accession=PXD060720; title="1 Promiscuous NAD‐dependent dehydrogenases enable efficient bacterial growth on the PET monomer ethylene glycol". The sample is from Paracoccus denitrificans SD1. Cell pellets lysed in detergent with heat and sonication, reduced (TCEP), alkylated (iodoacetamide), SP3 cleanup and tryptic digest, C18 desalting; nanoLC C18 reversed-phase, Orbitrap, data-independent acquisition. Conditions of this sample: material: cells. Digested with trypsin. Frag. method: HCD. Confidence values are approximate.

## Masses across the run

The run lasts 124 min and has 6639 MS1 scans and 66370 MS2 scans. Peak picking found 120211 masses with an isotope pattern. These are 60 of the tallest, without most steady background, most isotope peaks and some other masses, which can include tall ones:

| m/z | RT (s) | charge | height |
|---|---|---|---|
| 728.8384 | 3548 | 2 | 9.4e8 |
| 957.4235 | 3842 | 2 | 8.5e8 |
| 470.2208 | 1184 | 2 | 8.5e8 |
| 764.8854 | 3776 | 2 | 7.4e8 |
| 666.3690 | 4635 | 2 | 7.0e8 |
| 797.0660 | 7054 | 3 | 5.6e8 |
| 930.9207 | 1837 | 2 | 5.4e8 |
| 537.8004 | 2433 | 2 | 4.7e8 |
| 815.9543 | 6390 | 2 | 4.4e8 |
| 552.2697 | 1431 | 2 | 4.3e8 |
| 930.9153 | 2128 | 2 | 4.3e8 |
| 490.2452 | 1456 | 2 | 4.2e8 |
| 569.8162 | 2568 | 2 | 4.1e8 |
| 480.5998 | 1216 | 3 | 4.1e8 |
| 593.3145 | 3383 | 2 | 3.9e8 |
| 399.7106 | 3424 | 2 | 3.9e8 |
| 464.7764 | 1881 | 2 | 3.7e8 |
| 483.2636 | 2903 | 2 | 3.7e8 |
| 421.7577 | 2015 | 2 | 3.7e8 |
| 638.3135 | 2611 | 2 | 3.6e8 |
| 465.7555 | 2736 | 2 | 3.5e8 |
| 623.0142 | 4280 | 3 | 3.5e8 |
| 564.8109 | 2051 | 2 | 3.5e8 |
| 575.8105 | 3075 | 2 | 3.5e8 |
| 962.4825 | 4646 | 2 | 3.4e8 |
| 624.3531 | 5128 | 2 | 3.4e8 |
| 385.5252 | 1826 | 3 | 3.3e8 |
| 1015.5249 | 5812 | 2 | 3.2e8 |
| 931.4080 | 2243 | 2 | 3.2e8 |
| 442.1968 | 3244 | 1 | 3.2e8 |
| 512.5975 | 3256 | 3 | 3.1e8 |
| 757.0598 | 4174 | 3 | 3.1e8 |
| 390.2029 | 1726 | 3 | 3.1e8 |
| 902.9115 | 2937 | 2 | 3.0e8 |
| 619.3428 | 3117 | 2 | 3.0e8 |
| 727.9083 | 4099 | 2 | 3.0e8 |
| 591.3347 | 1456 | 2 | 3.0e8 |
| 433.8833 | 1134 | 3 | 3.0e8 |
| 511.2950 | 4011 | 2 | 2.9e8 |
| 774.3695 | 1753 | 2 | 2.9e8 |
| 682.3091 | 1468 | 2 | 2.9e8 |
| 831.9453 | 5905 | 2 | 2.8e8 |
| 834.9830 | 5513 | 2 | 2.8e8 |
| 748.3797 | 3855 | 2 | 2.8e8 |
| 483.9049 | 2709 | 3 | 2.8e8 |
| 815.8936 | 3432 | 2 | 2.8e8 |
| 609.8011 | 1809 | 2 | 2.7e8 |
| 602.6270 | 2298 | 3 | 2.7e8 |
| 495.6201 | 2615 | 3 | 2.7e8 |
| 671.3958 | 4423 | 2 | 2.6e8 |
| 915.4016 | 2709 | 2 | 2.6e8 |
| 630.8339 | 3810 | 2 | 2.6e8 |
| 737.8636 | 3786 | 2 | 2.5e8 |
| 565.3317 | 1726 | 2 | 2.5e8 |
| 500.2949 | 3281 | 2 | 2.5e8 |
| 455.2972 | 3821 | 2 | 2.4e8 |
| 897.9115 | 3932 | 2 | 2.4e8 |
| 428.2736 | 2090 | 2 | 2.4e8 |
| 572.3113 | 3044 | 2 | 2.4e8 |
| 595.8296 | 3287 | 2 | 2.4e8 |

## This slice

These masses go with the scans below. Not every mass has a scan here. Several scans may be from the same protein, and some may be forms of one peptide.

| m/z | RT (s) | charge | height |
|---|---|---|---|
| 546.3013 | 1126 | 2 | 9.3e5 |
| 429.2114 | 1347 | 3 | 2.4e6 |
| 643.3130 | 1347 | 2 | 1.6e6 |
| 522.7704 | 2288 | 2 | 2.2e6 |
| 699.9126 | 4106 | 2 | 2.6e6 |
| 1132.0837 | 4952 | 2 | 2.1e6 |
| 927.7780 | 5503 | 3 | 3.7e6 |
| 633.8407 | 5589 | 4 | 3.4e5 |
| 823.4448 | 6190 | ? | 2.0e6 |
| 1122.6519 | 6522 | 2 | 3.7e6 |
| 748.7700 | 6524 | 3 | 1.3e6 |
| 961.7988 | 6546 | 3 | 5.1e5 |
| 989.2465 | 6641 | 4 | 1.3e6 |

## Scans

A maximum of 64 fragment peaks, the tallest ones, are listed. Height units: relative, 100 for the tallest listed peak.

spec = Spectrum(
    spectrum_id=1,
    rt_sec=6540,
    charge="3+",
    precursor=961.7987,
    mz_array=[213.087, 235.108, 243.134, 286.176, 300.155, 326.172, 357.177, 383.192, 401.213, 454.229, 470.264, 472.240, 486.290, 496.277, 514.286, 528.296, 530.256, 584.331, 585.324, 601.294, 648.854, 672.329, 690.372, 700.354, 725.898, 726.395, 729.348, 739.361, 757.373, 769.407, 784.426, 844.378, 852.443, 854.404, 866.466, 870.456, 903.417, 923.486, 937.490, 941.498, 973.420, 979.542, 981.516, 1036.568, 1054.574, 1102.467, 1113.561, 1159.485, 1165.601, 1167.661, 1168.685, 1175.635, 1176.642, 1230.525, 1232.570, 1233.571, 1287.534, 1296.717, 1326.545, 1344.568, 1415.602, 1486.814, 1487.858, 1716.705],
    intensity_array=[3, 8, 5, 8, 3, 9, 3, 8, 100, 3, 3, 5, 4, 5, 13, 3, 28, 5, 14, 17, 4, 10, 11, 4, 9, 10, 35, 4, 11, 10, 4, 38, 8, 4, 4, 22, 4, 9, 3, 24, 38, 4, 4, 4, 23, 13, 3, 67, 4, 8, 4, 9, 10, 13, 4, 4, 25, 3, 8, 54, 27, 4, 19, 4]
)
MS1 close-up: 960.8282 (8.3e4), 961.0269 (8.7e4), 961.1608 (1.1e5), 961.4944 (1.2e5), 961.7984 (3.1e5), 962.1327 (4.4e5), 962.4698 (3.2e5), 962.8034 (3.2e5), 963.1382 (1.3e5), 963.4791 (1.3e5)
Assigned peaks: none
Peptide call: unidentified

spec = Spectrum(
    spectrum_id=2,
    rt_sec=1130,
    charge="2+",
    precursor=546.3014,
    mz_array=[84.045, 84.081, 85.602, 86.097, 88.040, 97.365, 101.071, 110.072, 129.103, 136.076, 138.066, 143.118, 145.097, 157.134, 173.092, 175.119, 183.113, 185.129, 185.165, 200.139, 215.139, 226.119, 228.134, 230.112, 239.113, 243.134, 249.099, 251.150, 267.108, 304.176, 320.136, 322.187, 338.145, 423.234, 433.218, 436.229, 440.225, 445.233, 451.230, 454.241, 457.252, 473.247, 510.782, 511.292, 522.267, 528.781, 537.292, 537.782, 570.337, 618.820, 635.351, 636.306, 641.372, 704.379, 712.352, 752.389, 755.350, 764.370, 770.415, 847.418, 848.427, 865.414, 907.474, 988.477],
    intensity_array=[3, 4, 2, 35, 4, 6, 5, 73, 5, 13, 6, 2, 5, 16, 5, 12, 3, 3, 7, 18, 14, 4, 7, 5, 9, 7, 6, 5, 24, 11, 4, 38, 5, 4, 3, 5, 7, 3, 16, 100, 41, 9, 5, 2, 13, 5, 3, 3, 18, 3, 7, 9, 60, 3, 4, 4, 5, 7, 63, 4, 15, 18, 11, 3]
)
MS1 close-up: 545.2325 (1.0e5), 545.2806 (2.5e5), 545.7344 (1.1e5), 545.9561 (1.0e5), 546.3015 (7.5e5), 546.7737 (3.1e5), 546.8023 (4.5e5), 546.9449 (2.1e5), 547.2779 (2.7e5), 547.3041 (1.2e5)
Assigned peaks:
84.045,imm(E-H2O)
86.097,imm(L/I)
101.071,imm(Q)
110.072,imm(H)
157.134,a2+
175.119,y1+
185.129,b2+
226.119,internal PQ
239.113,internal HE-CO
249.099,internal HE-H2O
251.150,internal LH
267.108,internal HE
304.176,b3-H2O+
320.136,internal HEA-H2O
322.187,b3+
338.145,internal HEA
423.234,a4+
433.218,b4-H2O+
440.225,y4-NH3+
445.233,y8-H2O++
451.230,b4+
454.241,y8++
457.252,y4+
510.782,y9++
522.267,b5+
537.292,parent-H2O++
537.782,parent-NH3++
570.337,y5+
635.351,b6+
641.372,y6+
770.415,y7+
907.474,y8+
Peptide call: ALHEALPQGR (0.99)
Probable second peptide in the scan: NLTQYPNSR, 2+, precursor 546.77. Ions: b2+ 228.134, y4+ 473.247, y5+ 636.306, y6+ 764.370, y7+ 865.414

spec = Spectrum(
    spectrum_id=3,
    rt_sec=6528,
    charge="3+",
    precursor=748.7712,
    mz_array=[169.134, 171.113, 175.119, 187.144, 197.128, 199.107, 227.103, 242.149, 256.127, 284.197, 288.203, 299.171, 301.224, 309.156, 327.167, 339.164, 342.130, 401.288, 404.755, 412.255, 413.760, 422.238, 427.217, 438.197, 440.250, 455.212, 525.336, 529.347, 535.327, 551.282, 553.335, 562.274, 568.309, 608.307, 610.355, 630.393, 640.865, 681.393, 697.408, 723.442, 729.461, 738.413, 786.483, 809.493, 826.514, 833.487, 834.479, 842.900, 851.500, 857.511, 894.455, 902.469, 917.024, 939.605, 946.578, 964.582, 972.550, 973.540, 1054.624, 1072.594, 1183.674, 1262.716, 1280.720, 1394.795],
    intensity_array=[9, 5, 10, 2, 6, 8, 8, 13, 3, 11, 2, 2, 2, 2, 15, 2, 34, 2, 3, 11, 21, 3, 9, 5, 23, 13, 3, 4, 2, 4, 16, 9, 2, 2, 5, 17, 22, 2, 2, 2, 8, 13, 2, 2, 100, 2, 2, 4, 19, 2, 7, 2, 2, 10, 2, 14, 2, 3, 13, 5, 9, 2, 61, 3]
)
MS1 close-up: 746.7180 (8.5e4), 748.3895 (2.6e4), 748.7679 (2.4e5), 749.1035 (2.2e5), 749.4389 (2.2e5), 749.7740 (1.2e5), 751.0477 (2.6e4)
Assigned peaks:
169.134,internal PV-CO
171.113,b2+
175.119,y1+
197.128,internal PV
199.107,internal PE-CO
227.103,internal PE
242.149,internal IQ
256.127,internal PGT
284.197,b3+
288.203,y2+
327.167,internal PGTA
342.130,internal PED
401.288,y3+
404.755,y7-H2O++
412.255,b4+
413.760,y7++
440.250,internal PGTAI
455.212,internal IPED
529.347,y4+
553.335,internal PGTAII
630.393,y5+
640.865,y11++
697.408,y12++
729.461,y6+
738.413,b8+
809.493,y7-NH3+
826.514,y7+
833.487,b9-H2O+
834.479,b9-NH3+
851.500,b9+
917.024,y17++
939.605,y8+
946.578,b10-H2O+
964.582,b10+
972.550,y18-NH3++
1054.624,y9+
1183.674,y10+
1262.716,y11-H2O+
1280.720,y11+
Peptide call: GLIQPGTAIIPEDLPVTQLLR (0.99)

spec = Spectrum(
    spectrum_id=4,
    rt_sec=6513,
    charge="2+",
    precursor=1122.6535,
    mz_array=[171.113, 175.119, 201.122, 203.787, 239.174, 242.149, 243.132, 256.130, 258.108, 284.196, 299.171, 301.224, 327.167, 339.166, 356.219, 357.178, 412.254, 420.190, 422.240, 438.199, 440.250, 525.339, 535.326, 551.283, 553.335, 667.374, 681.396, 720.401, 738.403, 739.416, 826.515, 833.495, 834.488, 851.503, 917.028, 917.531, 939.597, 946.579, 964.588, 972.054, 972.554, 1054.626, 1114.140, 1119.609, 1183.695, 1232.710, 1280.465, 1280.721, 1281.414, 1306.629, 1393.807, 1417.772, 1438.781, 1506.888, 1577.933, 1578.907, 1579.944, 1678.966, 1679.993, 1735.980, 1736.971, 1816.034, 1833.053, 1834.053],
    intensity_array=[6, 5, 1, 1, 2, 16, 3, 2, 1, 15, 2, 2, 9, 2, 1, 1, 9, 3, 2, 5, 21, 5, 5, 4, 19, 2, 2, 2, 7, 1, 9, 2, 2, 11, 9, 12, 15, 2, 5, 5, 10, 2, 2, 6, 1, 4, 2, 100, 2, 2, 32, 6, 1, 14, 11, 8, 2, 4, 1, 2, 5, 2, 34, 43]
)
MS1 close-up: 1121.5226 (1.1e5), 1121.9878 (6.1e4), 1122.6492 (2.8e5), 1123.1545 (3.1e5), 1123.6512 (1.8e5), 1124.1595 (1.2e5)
Same neutral mass as scan 3, at another charge and at about the same time. Recurring here: that scan's b9+, b10+, y1+, y7+, y8+, y9+, y11+ and y17++.
Assigned peaks:
171.113,b2+
175.119,y1+
201.122,internal VT
242.149,internal IQ
256.130,internal PGT
284.196,b3+
327.167,internal PGTA
412.254,b4+
440.250,internal PGTAI
553.335,internal PGTAII
667.374,b7+
720.401,b8-H2O+
738.403,b8+
826.515,y7+
833.495,b9-H2O+
851.503,b9+
917.028,y17++
917.531,y17++ iso1
939.597,y8+
946.579,b10-H2O+
964.588,b10+
972.054,y18-H2O++
972.554,y18-NH3++
1054.626,y9+
1114.140,parent-NH3++
1280.721,y11+
1393.807,y12+
1506.888,y13+
1577.933,y14+
1678.966,y15+
1735.980,y16+
1816.034,y17-NH3+
1833.053,y17+
1834.053,y17+ iso1
Peptide call: GLIQPGTAIIPEDLPVTQLLR (0.99)

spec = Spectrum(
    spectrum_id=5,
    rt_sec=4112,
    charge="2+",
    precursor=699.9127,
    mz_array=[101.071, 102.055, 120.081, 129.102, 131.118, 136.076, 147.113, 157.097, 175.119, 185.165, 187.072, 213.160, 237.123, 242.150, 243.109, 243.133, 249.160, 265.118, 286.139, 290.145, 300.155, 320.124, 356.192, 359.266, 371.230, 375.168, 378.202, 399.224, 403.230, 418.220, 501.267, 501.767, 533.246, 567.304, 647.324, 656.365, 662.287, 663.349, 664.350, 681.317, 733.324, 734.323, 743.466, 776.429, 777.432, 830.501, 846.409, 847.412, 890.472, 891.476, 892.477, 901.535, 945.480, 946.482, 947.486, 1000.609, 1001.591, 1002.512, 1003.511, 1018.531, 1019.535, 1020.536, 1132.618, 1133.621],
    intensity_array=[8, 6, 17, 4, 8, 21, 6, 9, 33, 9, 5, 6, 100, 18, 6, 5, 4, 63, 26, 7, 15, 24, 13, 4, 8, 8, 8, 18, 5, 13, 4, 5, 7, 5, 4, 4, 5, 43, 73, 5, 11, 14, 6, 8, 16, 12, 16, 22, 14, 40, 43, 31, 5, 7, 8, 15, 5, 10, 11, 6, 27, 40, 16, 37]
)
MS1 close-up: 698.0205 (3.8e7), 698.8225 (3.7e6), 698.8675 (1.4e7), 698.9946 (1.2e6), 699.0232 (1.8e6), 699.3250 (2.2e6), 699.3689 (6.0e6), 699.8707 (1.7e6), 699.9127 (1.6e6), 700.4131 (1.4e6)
Assigned peaks:
102.055,imm(E)
129.102,a2+
147.113,y1+
157.097,b2+
286.139,b3+
359.266,y3+
371.230,a4+
399.224,b4+
656.365,b7+
743.466,y7+
830.501,y8+
901.535,y9+
1000.609,y10+
Peptide call: VGELVASGDIVLVK (0.90)

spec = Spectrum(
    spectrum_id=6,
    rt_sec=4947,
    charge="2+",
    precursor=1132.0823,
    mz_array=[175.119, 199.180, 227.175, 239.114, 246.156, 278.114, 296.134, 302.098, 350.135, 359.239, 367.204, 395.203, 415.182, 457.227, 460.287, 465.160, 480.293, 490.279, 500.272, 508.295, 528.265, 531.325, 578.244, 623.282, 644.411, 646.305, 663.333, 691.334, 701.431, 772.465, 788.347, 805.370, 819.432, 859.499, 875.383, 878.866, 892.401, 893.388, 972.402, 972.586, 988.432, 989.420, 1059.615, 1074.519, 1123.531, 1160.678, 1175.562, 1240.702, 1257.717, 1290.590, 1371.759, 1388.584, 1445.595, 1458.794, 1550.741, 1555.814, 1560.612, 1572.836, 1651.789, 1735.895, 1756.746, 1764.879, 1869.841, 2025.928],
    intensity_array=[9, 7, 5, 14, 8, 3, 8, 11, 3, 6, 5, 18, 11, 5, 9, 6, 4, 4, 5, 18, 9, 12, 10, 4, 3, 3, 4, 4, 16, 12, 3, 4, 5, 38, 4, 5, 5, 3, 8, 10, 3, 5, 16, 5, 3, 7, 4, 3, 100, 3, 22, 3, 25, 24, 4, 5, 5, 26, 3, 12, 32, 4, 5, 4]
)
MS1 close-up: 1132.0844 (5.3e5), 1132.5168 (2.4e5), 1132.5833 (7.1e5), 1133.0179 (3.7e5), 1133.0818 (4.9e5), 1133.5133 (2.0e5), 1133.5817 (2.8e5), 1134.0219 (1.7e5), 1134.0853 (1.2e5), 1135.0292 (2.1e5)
Assigned peaks:
175.119,y1+
199.180,a2+
227.175,b2+
246.156,y2+
278.114,internal YN
302.098,internal DDA
350.135,internal DAY
359.239,y3+
415.182,internal IDDA
457.227,b4+
460.287,y4+
465.160,internal DDAY
500.272,a5+
528.265,b5+
531.325,y5+
644.411,y6+
663.333,a6+
691.334,b6+
701.431,y7+
772.465,y8+
788.347,b7-NH3+
805.370,b7+
859.499,y9+
875.383,b8-NH3+
892.401,b8+
972.586,y10+
988.432,b9-H2O+
989.420,b9-NH3+
1059.615,y11+
1240.702,y13-NH3+
1257.717,y13+
1371.759,y14+
1458.794,y15+
1555.814,y16-NH3+
1572.836,y16+
1735.895,y17+
Peptide call: LIDDAYNSNPTSLSAGLATLAR (0.99)
Probable second peptide in the scan: THGVLPVDGPFGDFSDDEGFR, 2+, precursor 1132.52. Ions: b2+ 239.114, b3+ 296.134, b4+ 395.203, y5+ 623.282, b8+ 819.432, y8+ 972.402, y13+ 1445.595, y16+ 1756.746, y19+ 2025.928

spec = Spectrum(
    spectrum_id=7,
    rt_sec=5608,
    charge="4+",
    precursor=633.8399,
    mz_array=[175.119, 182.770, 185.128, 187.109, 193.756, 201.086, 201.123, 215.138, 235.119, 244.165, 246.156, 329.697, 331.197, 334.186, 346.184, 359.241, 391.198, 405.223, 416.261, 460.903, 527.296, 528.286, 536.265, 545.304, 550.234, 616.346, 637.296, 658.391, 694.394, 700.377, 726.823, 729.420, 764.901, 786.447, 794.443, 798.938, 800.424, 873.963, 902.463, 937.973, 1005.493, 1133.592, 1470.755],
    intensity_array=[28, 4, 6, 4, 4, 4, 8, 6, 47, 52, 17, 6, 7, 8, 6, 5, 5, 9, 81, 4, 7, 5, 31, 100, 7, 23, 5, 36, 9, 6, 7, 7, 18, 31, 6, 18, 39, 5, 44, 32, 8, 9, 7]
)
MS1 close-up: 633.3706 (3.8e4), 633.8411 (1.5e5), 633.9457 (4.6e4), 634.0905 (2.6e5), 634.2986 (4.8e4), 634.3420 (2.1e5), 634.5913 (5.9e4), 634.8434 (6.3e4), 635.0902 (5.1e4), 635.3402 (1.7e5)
Assigned peaks:
175.119,y1+
185.128,internal AI
201.086,internal EA
201.123,internal VT
235.119,b2+
246.156,y2+
329.697,y6++
334.186,b3+
359.241,y3+
405.223,b4+
416.261,y4+
527.296,y5-H2O+
528.286,y5-NH3+
536.265,b5+
545.304,y5+
658.391,y6+
700.377,b14++
729.420,y7+
764.901,b15++
786.447,y8+
798.938,y16++
800.424,b16++
873.963,b17++
902.463,b18++
937.973,b19++
1133.592,y11+
Peptide call: PHVAMVTTVAAAHLEAFGAIEGIAR (0.99)

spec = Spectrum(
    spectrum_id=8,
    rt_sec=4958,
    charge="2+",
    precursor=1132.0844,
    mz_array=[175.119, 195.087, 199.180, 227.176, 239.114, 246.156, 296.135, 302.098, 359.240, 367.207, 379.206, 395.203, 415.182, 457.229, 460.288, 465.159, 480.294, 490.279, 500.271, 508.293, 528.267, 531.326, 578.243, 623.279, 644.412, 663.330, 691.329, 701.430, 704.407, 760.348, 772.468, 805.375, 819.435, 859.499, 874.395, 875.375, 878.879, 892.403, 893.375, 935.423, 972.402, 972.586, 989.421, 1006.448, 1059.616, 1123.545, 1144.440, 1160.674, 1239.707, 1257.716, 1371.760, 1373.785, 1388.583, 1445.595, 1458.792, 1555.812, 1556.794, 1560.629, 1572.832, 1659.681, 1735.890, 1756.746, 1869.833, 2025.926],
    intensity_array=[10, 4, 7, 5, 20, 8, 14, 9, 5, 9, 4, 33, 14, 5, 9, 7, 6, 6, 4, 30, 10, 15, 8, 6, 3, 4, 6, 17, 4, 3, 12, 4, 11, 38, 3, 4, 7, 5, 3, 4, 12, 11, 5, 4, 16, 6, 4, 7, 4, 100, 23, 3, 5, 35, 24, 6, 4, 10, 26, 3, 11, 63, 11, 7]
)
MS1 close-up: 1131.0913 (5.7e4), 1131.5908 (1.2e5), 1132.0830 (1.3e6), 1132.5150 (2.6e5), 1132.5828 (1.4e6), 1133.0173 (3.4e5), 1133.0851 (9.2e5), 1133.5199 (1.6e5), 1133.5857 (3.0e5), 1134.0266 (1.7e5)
Same precursor as scan 6 and at about the same time. Shared peaks include scan 6's y9+, y10+, y11+, y13+, y14+, y15+, y16+ and y17+.
Assigned peaks:
175.119,y1+
199.180,a2+
227.176,b2+
246.156,y2+
302.098,internal DDA
359.240,y3+
415.182,internal IDDA
457.229,b4+
460.288,y4+
465.159,internal DDAY
500.271,a5+
528.267,b5+
531.326,y5+
644.412,y6+
691.329,b6+
701.430,y7+
772.468,y8+
805.375,b7+
859.499,y9+
874.395,b8-H2O+
875.375,b8-NH3+
892.403,b8+
972.586,y10+
989.421,b9-NH3+
1006.448,b9+
1059.616,y11+
1160.674,y12+
1239.707,y13-H2O+
1257.716,y13+
1371.760,y14+
1458.792,y15+
1555.812,y16-NH3+
1572.832,y16+
1735.890,y17+
Peptide call: LIDDAYNSNPTSLSAGLATLAR (0.99)
Probable second peptide in the scan: THGVLPVDGPFGDFSDDEGFR, 2+, precursor 1132.52. Ions: b2+ 239.114, b3+ 296.135, y3+ 379.206, b4+ 395.203, y5+ 623.279, b7+ 704.407, b8+ 819.435, y8+ 972.402, y12+ 1388.583, y13+ 1445.595, y14+ 1560.629, y16+ 1756.746, y17+ 1869.833, y19+ 2025.926

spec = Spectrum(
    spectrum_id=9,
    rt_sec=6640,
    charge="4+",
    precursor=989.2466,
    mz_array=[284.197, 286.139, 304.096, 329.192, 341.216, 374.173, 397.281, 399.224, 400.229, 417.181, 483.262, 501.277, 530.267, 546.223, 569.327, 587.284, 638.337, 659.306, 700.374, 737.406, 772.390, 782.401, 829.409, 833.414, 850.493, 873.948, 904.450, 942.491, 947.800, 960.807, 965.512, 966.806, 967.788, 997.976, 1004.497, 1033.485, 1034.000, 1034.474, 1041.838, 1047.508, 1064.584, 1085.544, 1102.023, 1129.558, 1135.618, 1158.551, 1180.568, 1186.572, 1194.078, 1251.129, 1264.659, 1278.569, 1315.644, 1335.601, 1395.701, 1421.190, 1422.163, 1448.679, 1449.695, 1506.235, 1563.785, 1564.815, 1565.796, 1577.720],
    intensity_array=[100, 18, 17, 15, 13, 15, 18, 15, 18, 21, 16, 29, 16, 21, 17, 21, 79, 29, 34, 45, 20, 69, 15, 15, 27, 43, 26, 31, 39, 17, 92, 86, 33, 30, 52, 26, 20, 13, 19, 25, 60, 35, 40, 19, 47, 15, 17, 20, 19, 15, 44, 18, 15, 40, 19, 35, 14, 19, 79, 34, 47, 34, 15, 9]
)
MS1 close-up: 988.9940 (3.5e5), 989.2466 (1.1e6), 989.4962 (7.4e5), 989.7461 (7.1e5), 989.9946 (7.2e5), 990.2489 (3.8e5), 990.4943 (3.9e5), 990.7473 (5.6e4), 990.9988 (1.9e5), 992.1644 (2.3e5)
Assigned peaks:
284.197,b3+
286.139,internal LGD
304.096,internal GDM
329.192,y3+
374.173,internal MLE
397.281,b4+
399.224,internal ILGD
400.229,y4+
417.181,internal LGDM
483.262,y9++
501.277,y5+
569.327,b6+
638.337,y6+
700.374,b7+
737.406,y7+
782.401,y15++
850.493,y8+
942.491,b9+
947.800,y28+++
965.512,y9+
966.806,y29+++
997.976,y20++
1004.497,y30+++
1033.485,y21++
1047.508,y31+++
1064.584,y10+
1102.023,y22++
1135.618,y11+
1158.551,y23++
1186.572,b24-H2O++
1194.078,y24++
1264.659,y12+
1395.701,y13+
1421.190,y28++
1449.695,y29++
1506.235,y30++
1563.785,y15+
Peptide call: VAILGDMLELGPDEIALHAGMAGDPAMEAVDLVHTAGPR selected as M+1 (0.99)

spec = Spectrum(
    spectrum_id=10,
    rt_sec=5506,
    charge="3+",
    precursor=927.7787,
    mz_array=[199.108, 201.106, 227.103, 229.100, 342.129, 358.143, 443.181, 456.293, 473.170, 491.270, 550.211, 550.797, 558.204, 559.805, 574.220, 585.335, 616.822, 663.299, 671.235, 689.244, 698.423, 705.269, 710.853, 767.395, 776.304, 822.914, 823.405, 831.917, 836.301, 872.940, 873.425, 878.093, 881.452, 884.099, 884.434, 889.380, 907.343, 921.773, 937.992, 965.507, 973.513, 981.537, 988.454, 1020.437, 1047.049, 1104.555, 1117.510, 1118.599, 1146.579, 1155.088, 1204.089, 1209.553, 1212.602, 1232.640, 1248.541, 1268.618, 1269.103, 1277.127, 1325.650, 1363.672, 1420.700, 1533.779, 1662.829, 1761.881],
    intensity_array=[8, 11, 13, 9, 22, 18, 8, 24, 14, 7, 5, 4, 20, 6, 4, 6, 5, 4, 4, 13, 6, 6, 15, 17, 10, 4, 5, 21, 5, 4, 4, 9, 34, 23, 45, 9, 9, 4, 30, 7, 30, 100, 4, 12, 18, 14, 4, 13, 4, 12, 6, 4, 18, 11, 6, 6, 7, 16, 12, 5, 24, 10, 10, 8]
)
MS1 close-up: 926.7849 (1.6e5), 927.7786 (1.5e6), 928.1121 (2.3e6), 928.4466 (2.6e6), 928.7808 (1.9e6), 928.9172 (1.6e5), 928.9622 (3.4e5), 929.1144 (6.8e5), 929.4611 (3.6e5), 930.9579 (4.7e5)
Assigned peaks:
199.108,internal PE-CO
201.106,a2+
227.103,internal PE
229.100,b2+
342.129,internal PED
358.143,b3+
443.181,internal PEDT
456.293,y4+
473.170,b4+
491.270,y9++
550.797,y10-H2O++
558.204,internal PEDTD
559.805,y10++
574.220,b5+
585.335,y5+
616.822,y11++
671.235,b6-H2O+
689.244,b6+
698.423,y6+
705.269,internal PEDTDF
710.853,y13++
767.395,y14++
822.914,y15-H2O++
823.405,y15-NH3++
831.917,y15++
836.301,b7+
872.940,y16-NH3++
881.452,y16++
884.099,y24+++
884.434,y24+++ iso1
907.343,b8+
921.773,parent-H2O+++
937.992,y17++
973.513,y18++
981.537,y9+
1020.437,b9+
1047.049,y19++
1104.555,y20++
1118.599,y10+
1146.579,y21-NH3++
1155.088,y21++
1204.089,y22-NH3++
1212.602,y22++
1232.640,y11+
1248.541,b11+
1268.618,y23-NH3++
1277.127,y23++
1325.650,y24++
1363.672,y12+
1420.700,y13+
1533.779,y14+
1662.829,y15+
1761.881,y16+
Peptide call: MPEDTDFAIVEIGMNHPGEIEPLAR (0.99)

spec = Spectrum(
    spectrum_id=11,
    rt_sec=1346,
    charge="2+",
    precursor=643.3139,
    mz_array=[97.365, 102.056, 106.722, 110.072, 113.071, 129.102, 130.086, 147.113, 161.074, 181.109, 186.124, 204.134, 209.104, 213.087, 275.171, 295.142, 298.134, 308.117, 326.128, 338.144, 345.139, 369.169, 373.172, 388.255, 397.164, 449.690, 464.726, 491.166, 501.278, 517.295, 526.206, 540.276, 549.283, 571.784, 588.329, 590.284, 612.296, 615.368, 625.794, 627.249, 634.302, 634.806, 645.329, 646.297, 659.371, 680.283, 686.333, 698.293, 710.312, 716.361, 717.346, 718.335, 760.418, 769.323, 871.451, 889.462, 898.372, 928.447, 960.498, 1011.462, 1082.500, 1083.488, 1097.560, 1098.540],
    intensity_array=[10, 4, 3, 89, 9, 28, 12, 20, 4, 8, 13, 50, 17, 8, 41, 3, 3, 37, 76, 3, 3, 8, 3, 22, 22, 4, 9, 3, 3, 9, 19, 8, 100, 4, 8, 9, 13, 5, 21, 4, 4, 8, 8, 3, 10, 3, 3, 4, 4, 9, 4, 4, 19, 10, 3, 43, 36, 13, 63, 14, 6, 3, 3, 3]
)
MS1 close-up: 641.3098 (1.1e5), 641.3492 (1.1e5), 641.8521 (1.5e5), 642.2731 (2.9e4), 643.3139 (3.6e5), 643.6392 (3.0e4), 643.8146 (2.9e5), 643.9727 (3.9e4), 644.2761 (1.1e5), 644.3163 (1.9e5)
Assigned peaks:
102.056,imm(E)
110.072,imm(H)
129.102,y1-H2O+
130.086,y1-NH3+
147.113,y1+
161.074,a2+
181.109,internal HA-CO
186.124,y2-H2O+
204.134,y2+
209.104,internal HA
275.171,y3+
298.134,a3+
308.117,b3-H2O+
326.128,b3+
338.144,internal HAE
369.169,a4+
373.172,internal AETA
388.255,y4+
397.164,b4+
449.690,b9++
517.295,y5+
526.206,b5+
540.276,y11-H2O++
549.283,y11++
588.329,y6+
627.249,b6+
634.302,parent-H2O++
634.806,parent-NH3++
659.371,y7+
680.283,b7-H2O+
698.293,b7+
760.418,y8+
769.323,b8+
871.451,y9-H2O+
889.462,y9+
898.372,b9+
960.498,y10+
1011.462,b10+
1082.500,b11+
1097.560,y11+
Peptide call: GMHAETAAELAGK (0.99)

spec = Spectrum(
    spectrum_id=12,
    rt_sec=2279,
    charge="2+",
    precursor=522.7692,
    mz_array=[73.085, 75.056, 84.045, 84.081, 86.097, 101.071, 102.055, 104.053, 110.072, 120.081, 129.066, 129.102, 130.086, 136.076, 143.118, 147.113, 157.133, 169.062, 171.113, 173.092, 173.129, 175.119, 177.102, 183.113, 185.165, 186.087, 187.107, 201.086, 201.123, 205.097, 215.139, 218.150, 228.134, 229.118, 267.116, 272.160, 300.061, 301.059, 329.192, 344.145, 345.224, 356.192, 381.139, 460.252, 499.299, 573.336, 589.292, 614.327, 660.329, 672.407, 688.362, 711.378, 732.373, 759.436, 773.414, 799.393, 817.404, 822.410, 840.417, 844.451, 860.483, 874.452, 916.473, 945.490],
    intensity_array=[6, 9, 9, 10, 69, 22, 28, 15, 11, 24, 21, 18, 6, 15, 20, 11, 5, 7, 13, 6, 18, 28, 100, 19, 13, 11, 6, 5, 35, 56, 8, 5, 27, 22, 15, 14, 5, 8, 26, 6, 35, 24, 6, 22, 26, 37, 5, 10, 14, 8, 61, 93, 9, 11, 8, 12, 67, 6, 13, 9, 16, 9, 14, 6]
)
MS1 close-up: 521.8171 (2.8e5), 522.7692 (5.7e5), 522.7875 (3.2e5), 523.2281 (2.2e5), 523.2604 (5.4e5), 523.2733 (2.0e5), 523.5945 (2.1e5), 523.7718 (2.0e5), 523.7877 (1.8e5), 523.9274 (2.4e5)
Assigned peaks:
84.045,imm(E-H2O)
86.097,imm(L/I)
101.071,a2+
102.055,imm(E)
129.066,b2+
175.119,y1+
228.134,b3+
344.145,internal VED
345.224,y3+
460.252,y4+
573.336,y5+
688.362,y6+
799.393,y7-H2O+
817.404,y7+
916.473,y8+
Peptide call: GAVEDLDGIR (0.99)
Probable second peptide in the scan: SLALAEGVER, 2+, precursor 522.79. Ions: b2+ 201.123, b3+ 272.160, y5+ 589.292, y6+ 660.329, y7+ 773.414, y8+ 844.451

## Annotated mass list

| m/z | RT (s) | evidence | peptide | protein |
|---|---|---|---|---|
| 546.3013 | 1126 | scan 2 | ALHEALPQGR | murF |
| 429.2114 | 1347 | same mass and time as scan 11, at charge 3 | GMHAETAAELAGK | murF |
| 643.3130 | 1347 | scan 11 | GMHAETAAELAGK | murF |
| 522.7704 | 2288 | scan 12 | GAVEDLDGIR | murF |
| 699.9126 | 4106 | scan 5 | VGELVASGDIVLVK | murF |
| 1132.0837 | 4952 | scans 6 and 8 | LIDDAYNSNPTSLSAGLATLAR | murF |
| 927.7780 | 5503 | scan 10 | MPEDTDFAIVEIGMNHPGEIEPLAR | murF |
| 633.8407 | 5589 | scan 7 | PHVAMVTTVAAAHLEAFGAIEGIAR | murF |
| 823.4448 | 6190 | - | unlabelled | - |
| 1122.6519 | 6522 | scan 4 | GLIQPGTAIIPEDLPVTQLLR | murF |
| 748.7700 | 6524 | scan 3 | GLIQPGTAIIPEDLPVTQLLR | murF |
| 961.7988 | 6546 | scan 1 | unlabelled | - |
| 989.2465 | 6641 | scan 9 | VAILGDMLELGPDEIALHAGMAGDPAMEAVDLVHTAGPR selected as M+1 | murF |

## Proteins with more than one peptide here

- Scans 2, 3, 4, 5, 6, 7, 8, 9, 10, 11 and 12: 9 peptides of UDP-N-acetylmuramoyl-tripeptide--D-alanyl-D-alanine ligase (murF, A1AZK5). These scans cover residues 149-173, 177-201, 209-229, 317-348, 355-393, 396-405 and 407-433 of its 461 residues.